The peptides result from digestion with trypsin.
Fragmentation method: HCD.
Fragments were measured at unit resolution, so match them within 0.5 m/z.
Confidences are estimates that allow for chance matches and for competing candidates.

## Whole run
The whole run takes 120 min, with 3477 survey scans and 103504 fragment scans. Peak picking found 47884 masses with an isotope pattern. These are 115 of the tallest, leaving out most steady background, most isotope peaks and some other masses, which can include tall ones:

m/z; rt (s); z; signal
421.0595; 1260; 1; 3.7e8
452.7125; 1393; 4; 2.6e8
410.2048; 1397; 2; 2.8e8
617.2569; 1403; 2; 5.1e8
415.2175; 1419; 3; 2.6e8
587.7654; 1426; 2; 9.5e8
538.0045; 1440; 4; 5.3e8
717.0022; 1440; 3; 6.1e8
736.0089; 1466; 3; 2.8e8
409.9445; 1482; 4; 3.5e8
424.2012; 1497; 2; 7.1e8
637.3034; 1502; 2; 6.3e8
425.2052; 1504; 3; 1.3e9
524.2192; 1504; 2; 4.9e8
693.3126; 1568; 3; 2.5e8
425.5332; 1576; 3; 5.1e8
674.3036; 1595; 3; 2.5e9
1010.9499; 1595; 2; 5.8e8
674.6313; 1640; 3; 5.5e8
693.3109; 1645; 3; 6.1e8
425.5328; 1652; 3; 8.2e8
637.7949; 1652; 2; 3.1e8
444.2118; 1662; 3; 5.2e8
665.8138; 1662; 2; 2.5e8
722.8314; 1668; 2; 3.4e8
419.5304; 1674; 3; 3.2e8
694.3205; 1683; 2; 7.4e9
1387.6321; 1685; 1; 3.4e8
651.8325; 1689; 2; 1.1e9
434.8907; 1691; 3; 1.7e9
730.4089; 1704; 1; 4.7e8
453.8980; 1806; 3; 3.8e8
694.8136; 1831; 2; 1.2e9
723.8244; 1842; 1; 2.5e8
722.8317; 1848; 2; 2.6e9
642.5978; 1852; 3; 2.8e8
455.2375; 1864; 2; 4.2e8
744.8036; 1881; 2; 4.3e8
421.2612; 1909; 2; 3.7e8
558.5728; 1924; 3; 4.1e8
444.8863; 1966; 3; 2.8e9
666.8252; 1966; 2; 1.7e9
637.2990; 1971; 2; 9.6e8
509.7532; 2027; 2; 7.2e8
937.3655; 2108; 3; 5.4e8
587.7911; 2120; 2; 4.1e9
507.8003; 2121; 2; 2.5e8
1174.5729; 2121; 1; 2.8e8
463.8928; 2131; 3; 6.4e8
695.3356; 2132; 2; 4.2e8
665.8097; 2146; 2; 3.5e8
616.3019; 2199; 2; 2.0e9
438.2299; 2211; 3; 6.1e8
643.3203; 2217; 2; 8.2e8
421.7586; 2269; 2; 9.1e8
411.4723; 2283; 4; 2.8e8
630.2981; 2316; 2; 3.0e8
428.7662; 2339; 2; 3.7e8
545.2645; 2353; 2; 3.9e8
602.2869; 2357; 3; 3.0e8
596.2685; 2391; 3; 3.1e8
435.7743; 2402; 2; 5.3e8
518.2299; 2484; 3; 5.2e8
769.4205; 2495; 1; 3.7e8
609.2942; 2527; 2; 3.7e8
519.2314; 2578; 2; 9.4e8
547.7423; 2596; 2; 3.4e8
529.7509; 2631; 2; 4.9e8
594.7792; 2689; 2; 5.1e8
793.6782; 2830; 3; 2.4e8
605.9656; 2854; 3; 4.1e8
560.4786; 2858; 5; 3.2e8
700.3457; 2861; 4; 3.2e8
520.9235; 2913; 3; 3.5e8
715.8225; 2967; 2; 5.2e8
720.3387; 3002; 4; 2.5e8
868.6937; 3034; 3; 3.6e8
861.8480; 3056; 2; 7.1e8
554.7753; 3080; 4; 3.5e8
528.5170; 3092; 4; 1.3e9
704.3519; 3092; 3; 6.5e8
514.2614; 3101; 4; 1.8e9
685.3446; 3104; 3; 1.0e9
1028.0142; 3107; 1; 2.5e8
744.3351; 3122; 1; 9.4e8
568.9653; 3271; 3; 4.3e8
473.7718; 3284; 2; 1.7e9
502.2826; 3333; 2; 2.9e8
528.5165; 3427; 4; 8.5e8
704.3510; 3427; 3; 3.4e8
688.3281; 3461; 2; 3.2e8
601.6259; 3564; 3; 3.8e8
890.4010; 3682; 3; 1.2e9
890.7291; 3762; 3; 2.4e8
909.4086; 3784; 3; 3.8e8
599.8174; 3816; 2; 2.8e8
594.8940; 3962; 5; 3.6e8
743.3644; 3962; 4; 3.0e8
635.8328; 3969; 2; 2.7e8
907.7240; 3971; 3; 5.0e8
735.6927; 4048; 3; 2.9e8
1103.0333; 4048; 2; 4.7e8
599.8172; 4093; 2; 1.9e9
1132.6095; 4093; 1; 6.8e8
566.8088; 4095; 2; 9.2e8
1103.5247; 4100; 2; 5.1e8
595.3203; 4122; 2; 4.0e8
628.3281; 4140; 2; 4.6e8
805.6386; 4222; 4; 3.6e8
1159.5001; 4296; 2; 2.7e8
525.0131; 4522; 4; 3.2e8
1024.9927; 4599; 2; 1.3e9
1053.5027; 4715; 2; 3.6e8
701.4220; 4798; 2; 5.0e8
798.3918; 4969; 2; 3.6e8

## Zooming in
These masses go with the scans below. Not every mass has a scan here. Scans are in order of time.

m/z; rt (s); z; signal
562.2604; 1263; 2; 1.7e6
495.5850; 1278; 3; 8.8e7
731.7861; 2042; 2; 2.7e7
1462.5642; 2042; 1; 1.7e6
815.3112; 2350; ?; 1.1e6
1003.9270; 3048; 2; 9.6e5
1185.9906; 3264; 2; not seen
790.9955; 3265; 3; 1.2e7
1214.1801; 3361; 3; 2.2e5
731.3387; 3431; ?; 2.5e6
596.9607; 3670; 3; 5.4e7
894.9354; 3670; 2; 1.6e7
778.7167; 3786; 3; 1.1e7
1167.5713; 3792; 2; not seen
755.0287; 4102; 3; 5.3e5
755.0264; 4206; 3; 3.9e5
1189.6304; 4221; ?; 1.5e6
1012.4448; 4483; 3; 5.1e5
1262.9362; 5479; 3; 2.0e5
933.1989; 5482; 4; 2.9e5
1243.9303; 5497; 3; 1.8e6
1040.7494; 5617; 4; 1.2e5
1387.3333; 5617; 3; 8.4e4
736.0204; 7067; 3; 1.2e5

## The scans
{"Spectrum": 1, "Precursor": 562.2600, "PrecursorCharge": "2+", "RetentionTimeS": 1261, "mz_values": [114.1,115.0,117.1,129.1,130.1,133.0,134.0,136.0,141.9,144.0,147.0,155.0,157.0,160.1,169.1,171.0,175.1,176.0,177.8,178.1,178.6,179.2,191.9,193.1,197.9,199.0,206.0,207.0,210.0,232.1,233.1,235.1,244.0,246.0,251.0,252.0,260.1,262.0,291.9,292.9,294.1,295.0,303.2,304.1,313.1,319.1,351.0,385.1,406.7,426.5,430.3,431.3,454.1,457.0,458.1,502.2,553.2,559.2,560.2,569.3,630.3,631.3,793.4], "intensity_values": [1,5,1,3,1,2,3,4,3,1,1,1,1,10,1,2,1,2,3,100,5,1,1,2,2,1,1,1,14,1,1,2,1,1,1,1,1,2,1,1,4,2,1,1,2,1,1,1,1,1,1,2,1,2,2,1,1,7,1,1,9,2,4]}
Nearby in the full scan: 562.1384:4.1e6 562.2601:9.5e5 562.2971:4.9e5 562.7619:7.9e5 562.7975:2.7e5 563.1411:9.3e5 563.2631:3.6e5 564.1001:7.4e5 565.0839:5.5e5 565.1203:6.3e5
Possible identities:
1. EGGSYAGAQAGR (confidence 90%)
Fragment assignments: 630.3 -> y7 | 559.2 -> y6 | 136.0 -> immonium Y | 631.3 -> y7 13C | 560.2 -> y6 13C

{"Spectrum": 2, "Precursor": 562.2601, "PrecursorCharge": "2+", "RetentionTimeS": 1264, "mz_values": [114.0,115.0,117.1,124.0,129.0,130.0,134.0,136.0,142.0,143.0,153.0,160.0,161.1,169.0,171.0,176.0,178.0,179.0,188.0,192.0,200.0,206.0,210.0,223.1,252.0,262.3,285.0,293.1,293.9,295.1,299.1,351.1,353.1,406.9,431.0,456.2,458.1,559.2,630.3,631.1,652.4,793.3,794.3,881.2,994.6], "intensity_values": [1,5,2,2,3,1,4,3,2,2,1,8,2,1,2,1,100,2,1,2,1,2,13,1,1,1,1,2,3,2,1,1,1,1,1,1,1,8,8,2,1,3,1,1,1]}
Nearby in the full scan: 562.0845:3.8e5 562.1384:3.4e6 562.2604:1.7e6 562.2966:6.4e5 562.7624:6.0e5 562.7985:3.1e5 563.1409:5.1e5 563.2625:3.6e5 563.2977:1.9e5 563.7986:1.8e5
Possible identities:
1. EGGSYAGAQAGR (confidence 90%)
Fragment assignments: 630.3 -> y7 | 559.2 -> y6 | 136.0 -> immonium Y | 631.1 -> y7 13C

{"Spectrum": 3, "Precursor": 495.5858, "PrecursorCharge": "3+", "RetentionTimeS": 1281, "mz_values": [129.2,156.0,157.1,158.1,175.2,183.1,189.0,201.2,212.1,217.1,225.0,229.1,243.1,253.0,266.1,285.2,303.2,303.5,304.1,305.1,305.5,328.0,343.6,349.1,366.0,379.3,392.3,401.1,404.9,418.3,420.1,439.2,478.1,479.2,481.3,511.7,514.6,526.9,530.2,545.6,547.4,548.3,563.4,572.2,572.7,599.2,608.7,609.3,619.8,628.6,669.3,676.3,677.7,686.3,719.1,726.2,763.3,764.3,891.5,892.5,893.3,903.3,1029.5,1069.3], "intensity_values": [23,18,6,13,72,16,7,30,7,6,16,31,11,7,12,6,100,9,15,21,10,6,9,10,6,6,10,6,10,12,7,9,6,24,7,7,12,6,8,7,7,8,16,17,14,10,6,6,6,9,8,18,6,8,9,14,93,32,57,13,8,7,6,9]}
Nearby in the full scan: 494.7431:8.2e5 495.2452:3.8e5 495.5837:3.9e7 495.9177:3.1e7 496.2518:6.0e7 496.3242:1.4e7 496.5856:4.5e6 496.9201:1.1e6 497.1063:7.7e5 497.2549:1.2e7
Possible identities:
1. LDLDHKSEEDKR (confidence 90%)
Fragment assignments: 303.2 -> y2 | 763.3 -> y6 | 175.2 -> y1 | 891.5 -> y7 | 764.3 -> y6 13C | 229.1 -> b2 | 201.2 -> a2 | 676.3 -> y5 | 572.2 -> y9++ | 563.4 -> y9-H2O++ | 158.1 -> y1-NH3 | 892.5 -> y7 13C | 514.6 -> y8++ | 418.3 -> y3 | 628.6 -> y10++ | 439.2 -> b4-H2O | 343.6 -> y8+++ | 686.3 -> y11++ | 530.2 -> y4-NH3 | 619.8 -> y10-H2O++ | 401.1 -> y3-NH3 | 285.2 -> y2-H2O

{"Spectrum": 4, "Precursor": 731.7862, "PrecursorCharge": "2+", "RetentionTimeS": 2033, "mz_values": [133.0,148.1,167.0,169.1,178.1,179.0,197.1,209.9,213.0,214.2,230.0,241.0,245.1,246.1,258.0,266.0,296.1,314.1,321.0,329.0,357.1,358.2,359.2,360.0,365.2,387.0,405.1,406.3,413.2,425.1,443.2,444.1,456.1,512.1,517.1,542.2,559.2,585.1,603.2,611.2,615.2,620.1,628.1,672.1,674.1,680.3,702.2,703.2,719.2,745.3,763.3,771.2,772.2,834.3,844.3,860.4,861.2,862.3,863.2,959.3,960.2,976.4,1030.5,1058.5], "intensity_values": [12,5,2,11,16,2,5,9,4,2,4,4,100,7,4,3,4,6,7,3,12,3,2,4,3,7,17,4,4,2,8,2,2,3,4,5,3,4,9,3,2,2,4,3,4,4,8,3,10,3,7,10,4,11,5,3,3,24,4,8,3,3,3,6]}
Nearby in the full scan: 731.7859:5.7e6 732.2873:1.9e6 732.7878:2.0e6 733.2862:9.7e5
Possible identities:
1. VPTDEC[+57.0215]C[+57.0215]PVC[+57.0215]PE (confidence 99%)
Fragment assignments: 245.1 -> y2 | 862.3 -> b7 | 405.1 -> y3 | 169.1 -> a2 | 834.3 -> a7 | 959.3 -> b8 | 702.2 -> b6 | 387.0 -> y3-H2O | 1058.5 -> b9 | 148.1 -> y1 | 844.3 -> b7-H2O | 542.2 -> b5 | 197.1 -> b2 | 863.2 -> b7 13C | 406.3 -> y3 13C | 413.2 -> b4 | 960.2 -> b8 13C | 703.2 -> b6 13C

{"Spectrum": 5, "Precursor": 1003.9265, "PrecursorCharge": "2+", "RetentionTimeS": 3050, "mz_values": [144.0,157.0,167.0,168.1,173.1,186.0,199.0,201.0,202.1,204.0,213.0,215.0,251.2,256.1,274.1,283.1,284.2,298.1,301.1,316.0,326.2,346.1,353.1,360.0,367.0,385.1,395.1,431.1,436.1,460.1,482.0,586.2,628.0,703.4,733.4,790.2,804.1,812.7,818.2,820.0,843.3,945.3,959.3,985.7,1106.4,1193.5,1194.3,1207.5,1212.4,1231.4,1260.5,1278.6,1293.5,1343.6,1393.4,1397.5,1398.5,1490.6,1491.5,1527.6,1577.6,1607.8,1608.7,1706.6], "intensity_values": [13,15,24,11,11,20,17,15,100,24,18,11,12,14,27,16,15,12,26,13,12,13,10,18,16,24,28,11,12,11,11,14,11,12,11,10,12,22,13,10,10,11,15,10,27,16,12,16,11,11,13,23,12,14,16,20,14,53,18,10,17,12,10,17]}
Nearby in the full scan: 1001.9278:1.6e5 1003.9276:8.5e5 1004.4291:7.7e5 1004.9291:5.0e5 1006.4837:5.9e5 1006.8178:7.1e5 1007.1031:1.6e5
Possible identities:
1. SNVESPDATEEDFTSHIE (confidence 99%)
Fragment assignments: 202.1 -> b2 | 1490.6 -> y13 | 1106.4 -> y9 | 301.1 -> b3 | 1278.6 -> y11 | 1491.5 -> y13 13C | 1706.6 -> y15 | 1577.6 -> y14 | 283.1 -> b3-H2O | 1393.4 -> y12 | 1207.5 -> y10 | 959.3 -> y8-H2O | 586.2 -> y5 | 1260.5 -> y11-H2O | 733.4 -> y6

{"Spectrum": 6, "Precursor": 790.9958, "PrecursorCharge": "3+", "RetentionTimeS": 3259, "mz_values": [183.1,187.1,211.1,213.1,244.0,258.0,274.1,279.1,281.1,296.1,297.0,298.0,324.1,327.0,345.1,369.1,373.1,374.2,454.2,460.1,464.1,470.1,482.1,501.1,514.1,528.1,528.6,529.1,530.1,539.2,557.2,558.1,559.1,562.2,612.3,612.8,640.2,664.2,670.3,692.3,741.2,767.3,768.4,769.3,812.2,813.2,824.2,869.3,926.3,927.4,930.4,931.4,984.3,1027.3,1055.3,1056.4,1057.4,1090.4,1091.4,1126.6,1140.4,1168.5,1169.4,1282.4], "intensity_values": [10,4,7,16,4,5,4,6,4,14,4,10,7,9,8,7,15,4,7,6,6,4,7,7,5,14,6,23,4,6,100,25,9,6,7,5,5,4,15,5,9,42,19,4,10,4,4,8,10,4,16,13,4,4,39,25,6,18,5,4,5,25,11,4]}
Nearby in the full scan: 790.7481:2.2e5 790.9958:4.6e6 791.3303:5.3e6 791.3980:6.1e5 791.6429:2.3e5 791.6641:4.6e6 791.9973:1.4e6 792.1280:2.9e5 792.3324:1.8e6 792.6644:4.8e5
Possible identities:
1. AC[+57.0215]HC[+57.0215]PDAGGELIC[+57.0215]YPLPSC[+57.0215]HG (confidence 99%)
Fragment assignments: 557.2 -> y5 | 767.3 -> y7 | 1055.3 -> b10 | 1056.4 -> b10 13C | 1168.5 -> b11 | 558.1 -> y5 13C | 529.1 -> b4 | 768.4 -> y7 13C | 1090.4 -> y9 | 930.4 -> y8 | 213.1 -> y2 | 373.1 -> y3 | 670.3 -> y6 | 528.1 -> b10++ | 1169.4 -> b11 13C | 926.3 -> b9 | 812.2 -> b7 | 741.2 -> b6 | 869.3 -> b8 | 369.1 -> b3 | 501.1 -> a4 | 539.2 -> y5-H2O | 460.1 -> y4 | 279.1 -> y5++ | 1091.4 -> y9 13C | 530.1 -> b4 13C | 813.2 -> b7 13C | 927.4 -> b9 13C | 374.2 -> y3 13C | 187.1 -> y3++

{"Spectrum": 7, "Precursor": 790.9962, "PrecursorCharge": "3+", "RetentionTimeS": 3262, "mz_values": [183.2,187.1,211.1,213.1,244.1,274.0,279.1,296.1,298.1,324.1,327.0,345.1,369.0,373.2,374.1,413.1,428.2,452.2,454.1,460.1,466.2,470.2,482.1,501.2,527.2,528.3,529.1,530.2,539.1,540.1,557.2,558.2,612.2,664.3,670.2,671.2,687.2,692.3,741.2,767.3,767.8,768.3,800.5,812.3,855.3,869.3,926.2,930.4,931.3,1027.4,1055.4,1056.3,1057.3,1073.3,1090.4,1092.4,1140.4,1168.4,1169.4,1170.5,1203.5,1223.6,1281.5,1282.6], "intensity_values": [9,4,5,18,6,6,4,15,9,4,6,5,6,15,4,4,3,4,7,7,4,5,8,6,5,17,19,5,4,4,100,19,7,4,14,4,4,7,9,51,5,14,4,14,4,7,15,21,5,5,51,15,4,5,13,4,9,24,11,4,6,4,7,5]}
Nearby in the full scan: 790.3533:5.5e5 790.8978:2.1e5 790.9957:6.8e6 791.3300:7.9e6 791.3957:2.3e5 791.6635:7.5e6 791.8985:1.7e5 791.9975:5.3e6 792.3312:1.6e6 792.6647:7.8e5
The same precursor as scan 6 and at about the same time. Shared peaks include scan 6's y3++, y4, y5, y5++, y6, y7, y8 and y9.
Possible identities:
1. AC[+57.0215]HC[+57.0215]PDAGGELIC[+57.0215]YPLPSC[+57.0215]HG (confidence 99%)
Fragment assignments: 557.2 -> y5 | 1055.4 -> b10 | 767.3 -> y7 | 1168.4 -> b11 | 930.4 -> y8 | 529.1 -> b4 | 558.2 -> y5 13C | 213.1 -> y2 | 528.3 -> b10++ | 926.2 -> b9 | 1056.3 -> b10 13C | 373.2 -> y3 | 812.3 -> b7 | 670.2 -> y6 | 1090.4 -> y9 | 1169.4 -> b11 13C | 1140.4 -> a11 or b20-NH3++ | 741.2 -> b6 | 869.3 -> b8 | 1281.5 -> b12 | 460.1 -> y4 | 369.0 -> b3 | 1203.5 -> y10 | 931.3 -> y8 13C | 530.2 -> b4 13C | 1282.6 -> b12 13C | 539.1 -> y5-H2O | 279.1 -> y5++ | 374.1 -> y3 13C | 187.1 -> y3++ | 671.2 -> y6 13C

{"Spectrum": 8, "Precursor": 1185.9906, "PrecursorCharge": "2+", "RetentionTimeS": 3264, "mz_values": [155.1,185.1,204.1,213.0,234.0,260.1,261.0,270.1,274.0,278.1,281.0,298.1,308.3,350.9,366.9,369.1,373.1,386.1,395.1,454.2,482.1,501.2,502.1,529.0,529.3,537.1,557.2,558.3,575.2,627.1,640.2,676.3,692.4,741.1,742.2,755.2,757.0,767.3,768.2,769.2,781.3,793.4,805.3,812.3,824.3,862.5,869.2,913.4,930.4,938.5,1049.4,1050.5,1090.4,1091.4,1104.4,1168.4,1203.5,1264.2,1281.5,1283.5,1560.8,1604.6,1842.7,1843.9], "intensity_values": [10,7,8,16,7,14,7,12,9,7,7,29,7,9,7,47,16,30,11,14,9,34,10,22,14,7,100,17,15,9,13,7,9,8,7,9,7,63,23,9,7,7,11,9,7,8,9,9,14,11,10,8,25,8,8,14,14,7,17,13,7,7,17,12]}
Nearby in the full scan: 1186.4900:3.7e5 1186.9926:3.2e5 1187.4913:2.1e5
Same neutral mass as scan 7, in a different charge state and at about the same time. The peaks in common include scan 7's b12, y2, y3, y5, y7, y8, y9 and y10.
Possible identities:
1. AC[+57.0215]HC[+57.0215]PDAGGELIC[+57.0215]YPLPSC[+57.0215]HG (confidence 99%)
Fragment assignments: 557.2 -> y5 | 767.3 -> y7 | 369.1 -> b3 | 501.2 -> a4 | 1090.4 -> y9 | 768.2 -> y7 13C | 558.3 -> y5 13C | 1842.7 -> y17 | 1281.5 -> b12 | 213.0 -> y2 | 373.1 -> y3 | 930.4 -> y8 | 529.3 -> b4 | 1168.4 -> b11 | 1203.5 -> y10 | 1843.9 -> y17 13C | 812.3 -> b7 | 869.2 -> b8 | 741.1 -> b6 | 204.1 -> a2 | 1091.4 -> y9 13C | 1604.6 -> b14

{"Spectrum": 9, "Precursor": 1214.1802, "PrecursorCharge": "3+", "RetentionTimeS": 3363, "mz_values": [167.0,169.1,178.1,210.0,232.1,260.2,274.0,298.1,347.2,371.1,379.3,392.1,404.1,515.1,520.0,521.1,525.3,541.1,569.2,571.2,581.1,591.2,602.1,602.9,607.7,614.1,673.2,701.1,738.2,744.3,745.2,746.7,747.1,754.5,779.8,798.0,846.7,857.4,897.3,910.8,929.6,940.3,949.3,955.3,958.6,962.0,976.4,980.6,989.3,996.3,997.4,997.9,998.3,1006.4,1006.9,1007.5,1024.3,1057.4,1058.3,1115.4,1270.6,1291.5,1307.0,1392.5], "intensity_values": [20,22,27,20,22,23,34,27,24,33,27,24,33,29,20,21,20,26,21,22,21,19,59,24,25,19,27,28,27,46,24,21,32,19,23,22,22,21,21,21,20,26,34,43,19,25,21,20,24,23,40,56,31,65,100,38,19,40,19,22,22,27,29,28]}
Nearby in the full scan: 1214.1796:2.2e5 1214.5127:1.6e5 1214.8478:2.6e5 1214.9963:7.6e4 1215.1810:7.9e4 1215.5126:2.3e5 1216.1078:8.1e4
Possible identities:
1. IQC[+57.0215]QDVLEC[+57.0215]ADPVTPPGEC[+57.0215]C[+57.0215]PVC[+57.0215]PHTTGGGNTN (confidence 60%)
Fragment assignments: 1006.9 -> y19++ | 744.3 -> b6 | 955.3 -> y10 | 1057.4 -> y20++ | 1392.5 -> y26++ or b24++ | 607.7 -> y12++ | 745.2 -> b6 13C | 1115.4 -> y11 | 857.4 -> b7

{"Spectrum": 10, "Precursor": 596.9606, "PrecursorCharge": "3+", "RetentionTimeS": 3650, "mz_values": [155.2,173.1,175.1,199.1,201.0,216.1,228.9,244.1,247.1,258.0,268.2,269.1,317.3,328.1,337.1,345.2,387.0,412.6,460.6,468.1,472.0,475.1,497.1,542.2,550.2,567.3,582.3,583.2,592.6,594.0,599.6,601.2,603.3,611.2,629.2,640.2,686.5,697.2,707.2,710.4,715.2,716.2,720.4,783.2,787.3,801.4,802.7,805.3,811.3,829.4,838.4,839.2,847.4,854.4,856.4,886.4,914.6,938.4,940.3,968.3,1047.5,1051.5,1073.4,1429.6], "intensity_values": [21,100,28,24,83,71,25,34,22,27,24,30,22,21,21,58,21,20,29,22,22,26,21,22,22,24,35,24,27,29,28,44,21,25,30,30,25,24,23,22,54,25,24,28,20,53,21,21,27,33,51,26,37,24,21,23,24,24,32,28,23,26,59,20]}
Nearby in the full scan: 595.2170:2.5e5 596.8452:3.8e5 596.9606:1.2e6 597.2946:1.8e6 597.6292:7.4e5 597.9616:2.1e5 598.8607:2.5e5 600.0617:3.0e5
Possible identities:
1. LSQEFHSLEDKLDLD (confidence 99%)
Fragment assignments: 173.1 -> a2 | 201.0 -> b2 | 838.4 -> y14++ | 847.4 -> y7 | 829.4 -> b7 | 594.0 -> b10++ | 811.3 -> b7-H2O | 475.1 -> y4 | 1047.5 -> y9 | 247.1 -> y2 | 472.0 -> b8++ or y8-H2O++ | 603.3 -> y5

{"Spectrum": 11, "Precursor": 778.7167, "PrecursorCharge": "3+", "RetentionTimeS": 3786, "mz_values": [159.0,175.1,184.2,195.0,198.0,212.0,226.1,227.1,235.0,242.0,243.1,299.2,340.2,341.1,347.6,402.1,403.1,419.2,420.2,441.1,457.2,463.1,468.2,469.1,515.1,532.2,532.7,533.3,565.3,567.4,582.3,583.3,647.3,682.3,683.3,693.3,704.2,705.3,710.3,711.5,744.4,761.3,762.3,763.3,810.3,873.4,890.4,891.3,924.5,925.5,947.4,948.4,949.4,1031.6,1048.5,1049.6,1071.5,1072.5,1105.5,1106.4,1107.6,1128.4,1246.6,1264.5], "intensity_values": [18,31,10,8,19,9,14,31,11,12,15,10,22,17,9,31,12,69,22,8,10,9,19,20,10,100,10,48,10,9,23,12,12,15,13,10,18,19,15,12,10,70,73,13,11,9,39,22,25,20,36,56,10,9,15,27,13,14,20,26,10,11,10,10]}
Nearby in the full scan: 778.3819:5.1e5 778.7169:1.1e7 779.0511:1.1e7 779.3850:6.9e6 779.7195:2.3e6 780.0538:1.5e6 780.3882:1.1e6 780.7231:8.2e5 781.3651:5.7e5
Possible identities:
1. KNPELQVDFGTGTGEGGDIPFR (confidence 99%)
Fragment assignments: 532.2 -> y4 | 761.3 -> y7 | 419.2 -> y3 | 890.4 -> y8 | 947.4 -> y9 | 175.1 -> y1 | 924.5 -> b8 | 582.3 -> b5 | 340.2 -> b3 | 420.2 -> y3 13C | 891.3 -> y8 13C | 469.1 -> b4 | 1105.5 -> y11 | 704.2 -> y6 | 243.1 -> b2 | 1048.5 -> y10 | 710.3 -> b6 | 682.3 -> a6 | 226.1 -> b2-NH3 | 1071.5 -> b9 | 647.3 -> y5 | 1128.4 -> b10 | 235.0 -> b4++ | 1246.6 -> y13-NH3 | 565.3 -> b5-NH3 or b10++ | 693.3 -> b6-NH3 | 873.4 -> y8-NH3

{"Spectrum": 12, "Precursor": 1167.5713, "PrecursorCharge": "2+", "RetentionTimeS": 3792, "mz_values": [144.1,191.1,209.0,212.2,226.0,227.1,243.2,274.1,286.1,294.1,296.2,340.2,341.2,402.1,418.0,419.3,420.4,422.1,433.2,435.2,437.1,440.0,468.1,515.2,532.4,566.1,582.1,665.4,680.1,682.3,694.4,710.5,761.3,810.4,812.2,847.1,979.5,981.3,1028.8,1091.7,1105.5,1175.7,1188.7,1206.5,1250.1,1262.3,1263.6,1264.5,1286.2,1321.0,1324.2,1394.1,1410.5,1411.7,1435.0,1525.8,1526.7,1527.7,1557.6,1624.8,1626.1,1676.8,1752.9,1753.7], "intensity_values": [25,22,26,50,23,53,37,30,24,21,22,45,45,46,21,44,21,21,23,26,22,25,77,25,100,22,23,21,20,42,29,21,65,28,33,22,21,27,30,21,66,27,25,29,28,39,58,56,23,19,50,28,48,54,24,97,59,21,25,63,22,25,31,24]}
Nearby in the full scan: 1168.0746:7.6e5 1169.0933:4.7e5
Same neutral mass as scan 11, at another charge and at about the same time. The peaks in common include scan 11's b2, b3, b6, y3, y4, y7 and y11.
Possible identities:
1. KNPELQVDFGTGTGEGGDIPFR (confidence 99%)
Fragment assignments: 532.4 -> y4 | 1525.8 -> y15 | 1105.5 -> y11 | 761.3 -> y7 | 1624.8 -> y16 | 1526.7 -> y15 13C | 1263.6 -> y13 | 1264.5 -> y13 13C | 1410.5 -> y14 | 340.2 -> b3 | 419.3 -> y3 | 243.2 -> b2 | 1752.9 -> y17 | 1206.5 -> y12 | 694.4 -> b13++ | 226.0 -> b2-NH3 | 710.5 -> b6

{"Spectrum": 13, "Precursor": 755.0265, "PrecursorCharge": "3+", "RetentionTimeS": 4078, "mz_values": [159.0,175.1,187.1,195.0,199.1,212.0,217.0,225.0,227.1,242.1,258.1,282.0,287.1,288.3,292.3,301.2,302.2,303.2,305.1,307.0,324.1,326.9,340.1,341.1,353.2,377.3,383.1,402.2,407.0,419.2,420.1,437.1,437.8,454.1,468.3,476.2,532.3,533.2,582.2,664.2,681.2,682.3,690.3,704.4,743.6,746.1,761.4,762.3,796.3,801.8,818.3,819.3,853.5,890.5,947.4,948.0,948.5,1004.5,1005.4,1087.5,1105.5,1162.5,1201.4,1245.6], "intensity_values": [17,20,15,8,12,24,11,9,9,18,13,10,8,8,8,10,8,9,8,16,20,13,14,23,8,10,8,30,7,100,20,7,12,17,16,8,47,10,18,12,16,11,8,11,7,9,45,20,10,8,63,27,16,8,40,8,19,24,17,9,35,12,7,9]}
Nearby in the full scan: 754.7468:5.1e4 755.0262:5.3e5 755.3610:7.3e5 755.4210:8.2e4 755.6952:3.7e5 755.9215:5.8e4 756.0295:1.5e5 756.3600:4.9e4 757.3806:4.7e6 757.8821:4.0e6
Against scan 11, the neutral mass is about 71.07 Da lighter. Recurring here: scan 11's y1, y3 and y4.
Possible identities:
1. NPELQVDFGTGTGEGGD[+57.0215]IPFR (confidence 70%)
Fragment assignments: 419.2 -> y3 | 818.3 -> y7 | 532.3 -> y4 | 761.4 -> y6 | 947.4 -> y8 | 1105.5 -> y10 | 402.2 -> y3-NH3 | 819.3 -> y7 13C | 1004.5 -> y9 | 212.0 -> b2 | 341.1 -> b3 | 762.3 -> y6 13C | 420.1 -> y3 13C | 175.1 -> y1 | 582.2 -> b5 or y11++ | 454.1 -> b4 | 1005.4 -> y9 13C | 681.2 -> b6 | 1162.5 -> y11 | 664.2 -> b6-NH3 | 704.4 -> y5 | 533.2 -> y4 13C | 796.3 -> b7 | 1087.5 -> y10-H2O | 195.0 -> b2-NH3 | 305.1 -> y2-NH3 | 437.1 -> b4-NH3

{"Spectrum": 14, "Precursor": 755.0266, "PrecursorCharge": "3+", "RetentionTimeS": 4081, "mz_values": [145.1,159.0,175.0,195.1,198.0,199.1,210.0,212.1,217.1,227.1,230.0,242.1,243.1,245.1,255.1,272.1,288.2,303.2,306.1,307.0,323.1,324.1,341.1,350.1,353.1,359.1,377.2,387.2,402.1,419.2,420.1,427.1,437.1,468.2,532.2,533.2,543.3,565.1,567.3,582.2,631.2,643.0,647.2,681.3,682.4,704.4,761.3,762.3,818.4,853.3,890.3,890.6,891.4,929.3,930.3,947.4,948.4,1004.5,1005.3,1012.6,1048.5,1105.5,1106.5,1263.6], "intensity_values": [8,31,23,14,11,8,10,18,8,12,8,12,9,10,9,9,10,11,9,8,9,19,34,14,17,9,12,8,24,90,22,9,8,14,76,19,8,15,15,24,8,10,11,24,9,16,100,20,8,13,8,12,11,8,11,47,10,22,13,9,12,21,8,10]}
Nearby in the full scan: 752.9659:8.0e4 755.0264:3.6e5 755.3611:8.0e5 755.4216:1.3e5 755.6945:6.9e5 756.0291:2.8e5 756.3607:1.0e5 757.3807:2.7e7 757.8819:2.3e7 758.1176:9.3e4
Possible identities: no confident match

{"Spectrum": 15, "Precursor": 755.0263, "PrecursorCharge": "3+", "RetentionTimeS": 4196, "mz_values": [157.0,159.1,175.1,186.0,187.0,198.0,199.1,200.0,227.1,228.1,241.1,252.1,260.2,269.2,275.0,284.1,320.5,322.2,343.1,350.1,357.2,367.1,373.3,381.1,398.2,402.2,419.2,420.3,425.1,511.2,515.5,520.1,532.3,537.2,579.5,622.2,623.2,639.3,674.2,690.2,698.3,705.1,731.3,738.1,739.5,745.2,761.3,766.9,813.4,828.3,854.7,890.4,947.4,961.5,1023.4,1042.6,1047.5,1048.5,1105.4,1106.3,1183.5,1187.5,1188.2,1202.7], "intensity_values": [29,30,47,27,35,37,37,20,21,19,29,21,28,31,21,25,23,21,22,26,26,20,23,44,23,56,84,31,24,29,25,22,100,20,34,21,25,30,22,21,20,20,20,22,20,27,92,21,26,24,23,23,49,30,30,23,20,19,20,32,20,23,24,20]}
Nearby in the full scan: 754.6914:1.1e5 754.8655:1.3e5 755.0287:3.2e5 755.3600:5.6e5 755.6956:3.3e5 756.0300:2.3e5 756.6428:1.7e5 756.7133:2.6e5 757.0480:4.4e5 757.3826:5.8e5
Against scan 12, the neutral mass is about 71.07 Da lighter. Recurring here: scan 12's y3, y4, y7 and y11. Moved by the same mass: that scan's b3 to 269.2 (b2 here), b6 to 639.3 (b5 here).
Possible identities:
1. [+57.0215]-NPELQVDFGTGTGEGGDIPFR (confidence 60%)
Fragment assignments: 532.3 -> y4 | 761.3 -> y7 | 419.2 -> y3 | 402.2 -> y3-NH3 | 947.4 -> y9 | 175.1 -> y1 | 381.1 -> b3-NH3 or y7++ | 579.5 -> b10++ | 269.2 -> b2 | 420.3 -> y3 13C | 639.3 -> b5 | 511.2 -> b4 | 241.1 -> a2 | 890.4 -> y8 | 398.2 -> b3 | 622.2 -> b5-NH3 | 252.1 -> b2-NH3 | 322.2 -> y2 | 1105.4 -> y11

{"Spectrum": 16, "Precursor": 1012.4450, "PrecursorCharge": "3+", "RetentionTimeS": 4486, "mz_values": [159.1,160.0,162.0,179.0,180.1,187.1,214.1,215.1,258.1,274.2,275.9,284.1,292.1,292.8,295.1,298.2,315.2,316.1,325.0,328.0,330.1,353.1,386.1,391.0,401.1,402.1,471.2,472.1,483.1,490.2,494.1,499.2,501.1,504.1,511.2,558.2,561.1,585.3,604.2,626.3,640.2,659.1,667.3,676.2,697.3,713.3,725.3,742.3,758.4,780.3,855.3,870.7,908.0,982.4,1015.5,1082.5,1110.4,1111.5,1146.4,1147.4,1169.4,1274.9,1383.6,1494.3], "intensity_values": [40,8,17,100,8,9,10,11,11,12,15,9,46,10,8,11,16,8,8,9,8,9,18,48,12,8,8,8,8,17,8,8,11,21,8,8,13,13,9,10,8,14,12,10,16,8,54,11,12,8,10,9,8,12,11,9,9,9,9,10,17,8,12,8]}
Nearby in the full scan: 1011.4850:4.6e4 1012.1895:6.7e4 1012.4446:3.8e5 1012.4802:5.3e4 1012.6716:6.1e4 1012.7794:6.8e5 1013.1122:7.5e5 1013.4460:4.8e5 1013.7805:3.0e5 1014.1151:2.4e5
Possible identities:
1. DVWKPVPC[+57.0215]QIC[+57.0215]VC[+57.0215]DNGNVLC[+57.0215]DDVIC[+57.0215] (confidence 90%)
Fragment assignments: 179.0 -> y1 | 725.3 -> b6 | 391.0 -> y3 | 292.1 -> y2 | 159.1 -> immonium W | 982.4 -> b8 | 401.1 -> b3 | 274.2 -> y2-H2O | 1383.6 -> b11 | 215.1 -> b2 | 742.3 -> b12++ | 626.3 -> b5 | 1147.4 -> y10-NH3 | 187.1 -> a2 | 1110.4 -> b9 | 1146.4 -> y10-H2O | 1082.5 -> a9 | 511.2 -> b4-H2O

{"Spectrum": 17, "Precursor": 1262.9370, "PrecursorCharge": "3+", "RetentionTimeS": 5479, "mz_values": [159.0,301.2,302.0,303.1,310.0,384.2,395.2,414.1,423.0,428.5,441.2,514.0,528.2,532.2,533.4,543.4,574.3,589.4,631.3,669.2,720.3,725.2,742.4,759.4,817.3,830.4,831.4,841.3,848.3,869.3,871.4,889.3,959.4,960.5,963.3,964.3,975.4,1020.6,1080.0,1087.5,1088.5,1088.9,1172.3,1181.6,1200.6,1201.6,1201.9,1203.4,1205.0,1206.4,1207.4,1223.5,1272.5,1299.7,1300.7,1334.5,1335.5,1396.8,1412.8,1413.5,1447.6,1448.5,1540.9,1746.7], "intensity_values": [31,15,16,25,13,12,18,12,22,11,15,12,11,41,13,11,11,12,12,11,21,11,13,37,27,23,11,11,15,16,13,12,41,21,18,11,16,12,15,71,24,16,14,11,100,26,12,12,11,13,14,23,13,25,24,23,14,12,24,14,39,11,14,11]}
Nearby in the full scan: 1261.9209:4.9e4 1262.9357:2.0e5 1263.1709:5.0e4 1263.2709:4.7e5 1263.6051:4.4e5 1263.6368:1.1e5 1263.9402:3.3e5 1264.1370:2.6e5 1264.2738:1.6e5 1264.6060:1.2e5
Possible identities:
1. [+57.0215]-APGNYC[+57.0215]QDGWQLWIQDGEAQLVIQEAQVTQAGR (confidence 50%)
Fragment assignments: 1200.6 -> y11 | 1087.5 -> y10 | 532.2 -> y5 | 959.4 -> y9 | 1447.6 -> b12 | 759.4 -> y7 | 159.0 -> immonium W | 817.3 -> b13++ | 1201.6 -> y11 13C | 1299.7 -> y12 | 303.1 -> y3 | 1300.7 -> y12 13C | 1412.8 -> y13 | 1334.5 -> b11 | 830.4 -> y8 | 960.5 -> y9 13C | 720.3 -> b6 | 963.3 -> b8 | 1088.9 -> b18++ | 848.3 -> b7 | 1540.9 -> y14 | 1335.5 -> b11 13C | 1206.4 -> b10 | 871.4 -> y16++ | 742.4 -> y7-NH3 | 533.4 -> y5 13C | 631.3 -> y6 | 414.1 -> y4-NH3 | 964.3 -> b8 13C | 831.4 -> y8 13C | 1448.5 -> b12 13C | 1746.7 -> b14

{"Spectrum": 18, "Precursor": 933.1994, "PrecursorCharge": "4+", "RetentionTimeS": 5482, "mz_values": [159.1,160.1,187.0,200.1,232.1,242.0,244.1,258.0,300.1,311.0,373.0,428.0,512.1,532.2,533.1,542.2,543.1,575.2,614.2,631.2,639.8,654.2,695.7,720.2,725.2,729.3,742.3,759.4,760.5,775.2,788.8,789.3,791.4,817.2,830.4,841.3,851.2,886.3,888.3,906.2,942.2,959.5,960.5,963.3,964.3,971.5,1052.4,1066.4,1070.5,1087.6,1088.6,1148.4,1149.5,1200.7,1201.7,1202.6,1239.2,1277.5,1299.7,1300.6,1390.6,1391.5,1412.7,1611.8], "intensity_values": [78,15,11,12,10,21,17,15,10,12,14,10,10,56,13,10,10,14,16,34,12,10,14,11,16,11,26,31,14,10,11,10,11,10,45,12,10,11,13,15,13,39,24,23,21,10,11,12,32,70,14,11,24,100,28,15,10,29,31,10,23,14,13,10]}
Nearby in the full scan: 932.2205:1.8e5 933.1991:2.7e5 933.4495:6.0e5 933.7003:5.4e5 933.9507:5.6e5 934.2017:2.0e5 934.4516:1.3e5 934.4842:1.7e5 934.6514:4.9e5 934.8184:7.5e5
Possible identities:
1. APGNYC[+57.0215]QDGWQLWIQDGEAQLVIQEAQVTQAGR (confidence 98%)
Fragment assignments: 1200.7 -> y11 | 159.1 -> immonium W | 1087.6 -> y10 | 532.2 -> y5 | 830.4 -> y8 | 959.5 -> y9 | 631.2 -> y6 | 1070.5 -> y10-NH3 | 759.4 -> y7 | 1299.7 -> y12 | 1277.5 -> b11 | 1201.7 -> y11 13C | 742.3 -> y7-NH3 | 1149.5 -> b10 | 960.5 -> y9 13C | 963.3 -> b9 | 1390.6 -> b12 | 906.2 -> b8 | 1391.5 -> b12 13C | 760.5 -> y7 13C | 1088.6 -> y10 13C | 888.3 -> b8-H2O | 533.1 -> y5 13C | 1412.7 -> y13 | 791.4 -> b7 | 232.1 -> y2 | 1300.6 -> y12 13C | 1611.8 -> y15

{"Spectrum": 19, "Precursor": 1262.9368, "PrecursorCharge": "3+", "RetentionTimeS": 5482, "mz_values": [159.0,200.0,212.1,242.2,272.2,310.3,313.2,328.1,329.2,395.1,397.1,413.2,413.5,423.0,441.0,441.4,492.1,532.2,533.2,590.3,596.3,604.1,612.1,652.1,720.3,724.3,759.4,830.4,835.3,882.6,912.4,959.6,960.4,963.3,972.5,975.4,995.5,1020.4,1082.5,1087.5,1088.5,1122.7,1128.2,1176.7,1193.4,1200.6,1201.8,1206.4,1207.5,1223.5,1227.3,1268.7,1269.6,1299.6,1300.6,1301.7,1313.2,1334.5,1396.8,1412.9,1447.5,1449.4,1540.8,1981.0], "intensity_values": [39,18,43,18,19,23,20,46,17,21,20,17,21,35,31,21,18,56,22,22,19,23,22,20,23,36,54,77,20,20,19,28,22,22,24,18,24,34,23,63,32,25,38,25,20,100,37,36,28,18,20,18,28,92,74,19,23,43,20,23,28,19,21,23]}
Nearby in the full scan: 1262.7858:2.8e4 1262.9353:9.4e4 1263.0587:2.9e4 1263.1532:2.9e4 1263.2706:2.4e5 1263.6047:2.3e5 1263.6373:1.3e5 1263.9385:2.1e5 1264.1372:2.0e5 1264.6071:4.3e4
Relative to scan 18, this peptide measures about 57.02 Da heavier. Recurring here: that scan's y5, y7, y8, y9, y10, y11 and y12. Shifted by that mass: scan 18's b8 to 963.3, b9 to 1020.4, b10 to 1206.4, b11 to 1334.5, b12 to 1447.5.
Possible identities:
1. [+57.0215]-APGNYC[+57.0215]QDGWQLWIQDGEAQLVIQEAQVTQAGR (confidence 60%)
Fragment assignments: 1200.6 -> y11 | 1299.6 -> y12 | 830.4 -> y8 | 1300.6 -> y12 13C | 1087.5 -> y10 | 532.2 -> y5 | 759.4 -> y7 | 1334.5 -> b11 | 159.0 -> immonium W | 1201.8 -> y11 13C | 724.3 -> b12++ | 1206.4 -> b10 | 1020.4 -> b9 | 1447.5 -> b12 | 959.6 -> y9 | 1207.5 -> b10 13C | 995.5 -> b16++ | 720.3 -> b6 | 1412.9 -> y25++ or y13 | 533.2 -> y5 13C | 963.3 -> b8 | 1540.8 -> y14 | 397.1 -> b4 | 1227.3 -> y22++ | 413.2 -> y4-H2O

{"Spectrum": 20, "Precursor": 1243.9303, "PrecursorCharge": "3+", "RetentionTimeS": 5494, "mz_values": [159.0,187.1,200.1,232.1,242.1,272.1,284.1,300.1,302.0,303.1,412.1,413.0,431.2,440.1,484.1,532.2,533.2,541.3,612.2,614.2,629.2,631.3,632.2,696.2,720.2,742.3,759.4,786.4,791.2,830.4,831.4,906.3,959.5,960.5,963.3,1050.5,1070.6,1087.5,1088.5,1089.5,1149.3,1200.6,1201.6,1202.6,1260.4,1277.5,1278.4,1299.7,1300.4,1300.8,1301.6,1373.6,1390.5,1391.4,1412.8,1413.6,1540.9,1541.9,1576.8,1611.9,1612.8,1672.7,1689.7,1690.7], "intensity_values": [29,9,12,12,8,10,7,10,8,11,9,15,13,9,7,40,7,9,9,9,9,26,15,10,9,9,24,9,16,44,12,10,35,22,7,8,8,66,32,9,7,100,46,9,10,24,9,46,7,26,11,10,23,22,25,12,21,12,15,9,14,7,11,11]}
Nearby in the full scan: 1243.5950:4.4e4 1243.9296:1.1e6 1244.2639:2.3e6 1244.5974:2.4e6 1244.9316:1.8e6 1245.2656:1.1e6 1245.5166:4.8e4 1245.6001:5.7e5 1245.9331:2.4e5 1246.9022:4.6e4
Same neutral mass as scan 18, at another charge and at about the same time. Shared peaks include that scan's y7, y8, y9, y10, y11, y12, y13 and y15.
Possible identities:
1. APGNYC[+57.0215]QDGWQLWIQDGEAQLVIQEAQVTQAGR (confidence 99%)
Fragment assignments: 1200.6 -> y11 | 1087.5 -> y10 | 1201.6 -> y11 13C | 1299.7 -> y12 | 830.4 -> y8 | 532.2 -> y5 | 959.5 -> y9 | 1088.5 -> y10 13C | 159.0 -> immonium W | 631.3 -> y6 | 1412.8 -> y13 | 759.4 -> y7 | 1277.5 -> b11 | 1390.5 -> b12 | 1391.4 -> b12 13C | 960.5 -> y9 13C | 1540.9 -> y14 | 791.2 -> b7 | 1576.8 -> b13 | 431.2 -> y4 | 831.4 -> y8 13C | 232.1 -> y2 | 1541.9 -> y14 13C | 1413.6 -> y13 13C | 1689.7 -> b14 | 303.1 -> y3 | 1690.7 -> b14 13C | 906.3 -> b8 | 1260.4 -> b11-NH3 | 1373.6 -> b12-NH3 | 742.3 -> y7-NH3 | 1278.4 -> b11 13C | 1611.9 -> y15 | 1070.6 -> y10-NH3 | 963.3 -> b9 | 1672.7 -> b14-NH3 | 1149.3 -> b10 | 533.2 -> y5 13C

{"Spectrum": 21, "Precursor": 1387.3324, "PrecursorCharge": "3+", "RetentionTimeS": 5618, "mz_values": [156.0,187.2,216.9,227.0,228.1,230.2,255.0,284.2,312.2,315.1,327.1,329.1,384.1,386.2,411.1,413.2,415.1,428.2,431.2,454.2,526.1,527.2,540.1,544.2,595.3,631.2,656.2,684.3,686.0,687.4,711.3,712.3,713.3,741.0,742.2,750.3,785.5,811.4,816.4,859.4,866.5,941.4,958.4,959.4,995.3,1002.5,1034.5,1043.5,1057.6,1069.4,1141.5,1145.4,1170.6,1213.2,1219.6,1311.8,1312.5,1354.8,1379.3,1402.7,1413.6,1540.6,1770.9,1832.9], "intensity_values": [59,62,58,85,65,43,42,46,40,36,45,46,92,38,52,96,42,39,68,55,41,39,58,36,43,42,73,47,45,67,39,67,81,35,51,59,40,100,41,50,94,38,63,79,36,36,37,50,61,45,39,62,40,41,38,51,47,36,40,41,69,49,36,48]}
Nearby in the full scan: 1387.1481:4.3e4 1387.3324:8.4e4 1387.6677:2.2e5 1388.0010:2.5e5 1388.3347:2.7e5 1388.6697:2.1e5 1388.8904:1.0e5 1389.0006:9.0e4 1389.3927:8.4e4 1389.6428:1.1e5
Possible identities:
1. DTLTISGKPEVTC[+57.0215]VVVDVGQDDPEVQFSWFVDNVEVH (confidence 90%)
Fragment assignments: 811.4 -> y7 | 413.2 -> b4-H2O | 384.1 -> y3 | 431.2 -> b4 | 712.3 -> y6 | 958.4 -> y8 | 156.0 -> y1 | 631.2 -> b6 | 255.0 -> y2 | 816.4 -> b8 | 1402.7 -> b13 | 1141.5 -> b11

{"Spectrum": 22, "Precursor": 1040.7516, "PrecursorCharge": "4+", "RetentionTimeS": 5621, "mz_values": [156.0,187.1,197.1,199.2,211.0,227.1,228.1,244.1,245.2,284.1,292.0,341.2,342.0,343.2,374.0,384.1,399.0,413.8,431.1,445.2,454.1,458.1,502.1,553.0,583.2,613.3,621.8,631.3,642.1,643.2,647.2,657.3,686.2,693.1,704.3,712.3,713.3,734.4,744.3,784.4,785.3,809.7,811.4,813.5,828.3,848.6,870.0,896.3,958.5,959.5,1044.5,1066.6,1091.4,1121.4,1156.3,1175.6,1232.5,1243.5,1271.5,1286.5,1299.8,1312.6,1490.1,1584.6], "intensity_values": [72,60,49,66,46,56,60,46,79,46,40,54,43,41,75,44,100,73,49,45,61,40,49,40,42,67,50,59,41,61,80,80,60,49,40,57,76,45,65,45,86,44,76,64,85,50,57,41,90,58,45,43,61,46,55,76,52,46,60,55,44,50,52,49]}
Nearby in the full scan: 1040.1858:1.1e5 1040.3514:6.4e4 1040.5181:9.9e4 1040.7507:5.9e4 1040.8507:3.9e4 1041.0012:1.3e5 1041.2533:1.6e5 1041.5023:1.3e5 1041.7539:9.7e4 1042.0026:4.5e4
The same neutral mass as scan 21, at another charge and at about the same time. Recurring here: scan 21's b4, b6, y1, y3, y6, y7 and y8.
Possible identities:
1. DTLTISGKPEVTC[+57.0215]VVVDVGQDDPEVQFSWFVDNVEVH (confidence 60%)
Fragment assignments: 958.5 -> y8 | 811.4 -> y7 | 156.0 -> y1 | 631.3 -> b6 | 959.5 -> y8 13C | 712.3 -> y6 | 621.8 -> b12++ | 431.1 -> b4 | 384.1 -> y3

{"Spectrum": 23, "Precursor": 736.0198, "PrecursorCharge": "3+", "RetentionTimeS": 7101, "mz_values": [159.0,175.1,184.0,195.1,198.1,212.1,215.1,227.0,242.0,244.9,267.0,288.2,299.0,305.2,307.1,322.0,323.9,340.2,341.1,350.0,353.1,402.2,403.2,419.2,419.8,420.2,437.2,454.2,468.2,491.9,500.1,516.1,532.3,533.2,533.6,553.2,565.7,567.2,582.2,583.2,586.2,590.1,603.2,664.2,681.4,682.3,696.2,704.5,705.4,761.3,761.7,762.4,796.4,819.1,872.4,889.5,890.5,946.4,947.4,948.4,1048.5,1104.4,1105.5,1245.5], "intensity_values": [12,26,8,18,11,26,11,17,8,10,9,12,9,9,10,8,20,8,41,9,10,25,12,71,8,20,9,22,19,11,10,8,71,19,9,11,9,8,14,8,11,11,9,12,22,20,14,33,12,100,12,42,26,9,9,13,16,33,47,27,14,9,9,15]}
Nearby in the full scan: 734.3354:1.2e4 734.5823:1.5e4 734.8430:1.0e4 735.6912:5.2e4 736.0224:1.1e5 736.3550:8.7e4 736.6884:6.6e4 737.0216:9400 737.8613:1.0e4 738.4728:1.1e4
Against scan 12, the neutral mass is about 128.09 Da lighter. Shared peaks include scan 12's y3, y4 and y7. Shifted by that mass: scan 12's b3 to 212.1 (b2 here), b6 to 582.2 (b5 here).
Possible identities:
1. NPELQVDFGTGTGEGGDIPFR (confidence 99%)
Fragment assignments: 761.3 -> y7 | 532.3 -> y4 | 419.2 -> y3 | 947.4 -> y9 | 341.1 -> b3 | 704.5 -> y6 | 948.4 -> y9 13C | 796.4 -> b7 | 175.1 -> y1 | 212.1 -> b2 | 402.2 -> y3-NH3 | 454.2 -> b4 | 681.4 -> b6 | 533.2 -> y4 13C | 195.1 -> b2-NH3 | 890.5 -> y8 | 1245.5 -> y13-H2O | 582.2 -> b5 | 1048.5 -> y10 | 705.4 -> y6 13C | 553.2 -> y11++ | 305.2 -> y2-NH3 | 872.4 -> y8-H2O | 184.0 -> a2

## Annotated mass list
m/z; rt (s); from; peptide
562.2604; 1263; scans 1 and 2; EGGSYAGAQAGR
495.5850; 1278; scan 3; LDLDHKSEEDKR
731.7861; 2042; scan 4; VPTDEC[+57.0215]C[+57.0215]PVC[+57.0215]PE
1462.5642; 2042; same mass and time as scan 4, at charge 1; VPTDEC[+57.0215]C[+57.0215]PVC[+57.0215]PE
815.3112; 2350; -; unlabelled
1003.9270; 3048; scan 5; SNVESPDATEEDFTSHIE
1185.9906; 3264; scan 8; AC[+57.0215]HC[+57.0215]PDAGGELIC[+57.0215]YPLPSC[+57.0215]HG
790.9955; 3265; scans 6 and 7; AC[+57.0215]HC[+57.0215]PDAGGELIC[+57.0215]YPLPSC[+57.0215]HG
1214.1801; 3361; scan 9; IQC[+57.0215]QDVLEC[+57.0215]ADPVTPPGEC[+57.0215]C[+57.0215]PVC[+57.0215]PHTTGGGNTN (uncertain)
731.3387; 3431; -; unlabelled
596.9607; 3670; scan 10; LSQEFHSLEDKLDLD
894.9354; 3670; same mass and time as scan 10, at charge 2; LSQEFHSLEDKLDLD
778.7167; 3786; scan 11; KNPELQVDFGTGTGEGGDIPFR
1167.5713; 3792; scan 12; KNPELQVDFGTGTGEGGDIPFR
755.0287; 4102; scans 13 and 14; NPELQVDFGTGTGEGGD[+57.0215]IPFR (uncertain)
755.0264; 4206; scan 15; [+57.0215]-NPELQVDFGTGTGEGGDIPFR (uncertain)
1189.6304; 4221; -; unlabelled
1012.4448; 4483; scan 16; DVWKPVPC[+57.0215]QIC[+57.0215]VC[+57.0215]DNGNVLC[+57.0215]DDVIC[+57.0215]
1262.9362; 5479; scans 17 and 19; [+57.0215]-APGNYC[+57.0215]QDGWQLWIQDGEAQLVIQEAQVTQAGR (uncertain)
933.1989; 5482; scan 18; APGNYC[+57.0215]QDGWQLWIQDGEAQLVIQEAQVTQAGR
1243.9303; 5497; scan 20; APGNYC[+57.0215]QDGWQLWIQDGEAQLVIQEAQVTQAGR
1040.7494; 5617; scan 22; DTLTISGKPEVTC[+57.0215]VVVDVGQDDPEVQFSWFVDNVEVH (uncertain)
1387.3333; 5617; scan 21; DTLTISGKPEVTC[+57.0215]VVVDVGQDDPEVQFSWFVDNVEVH
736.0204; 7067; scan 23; NPELQVDFGTGTGEGGDIPFR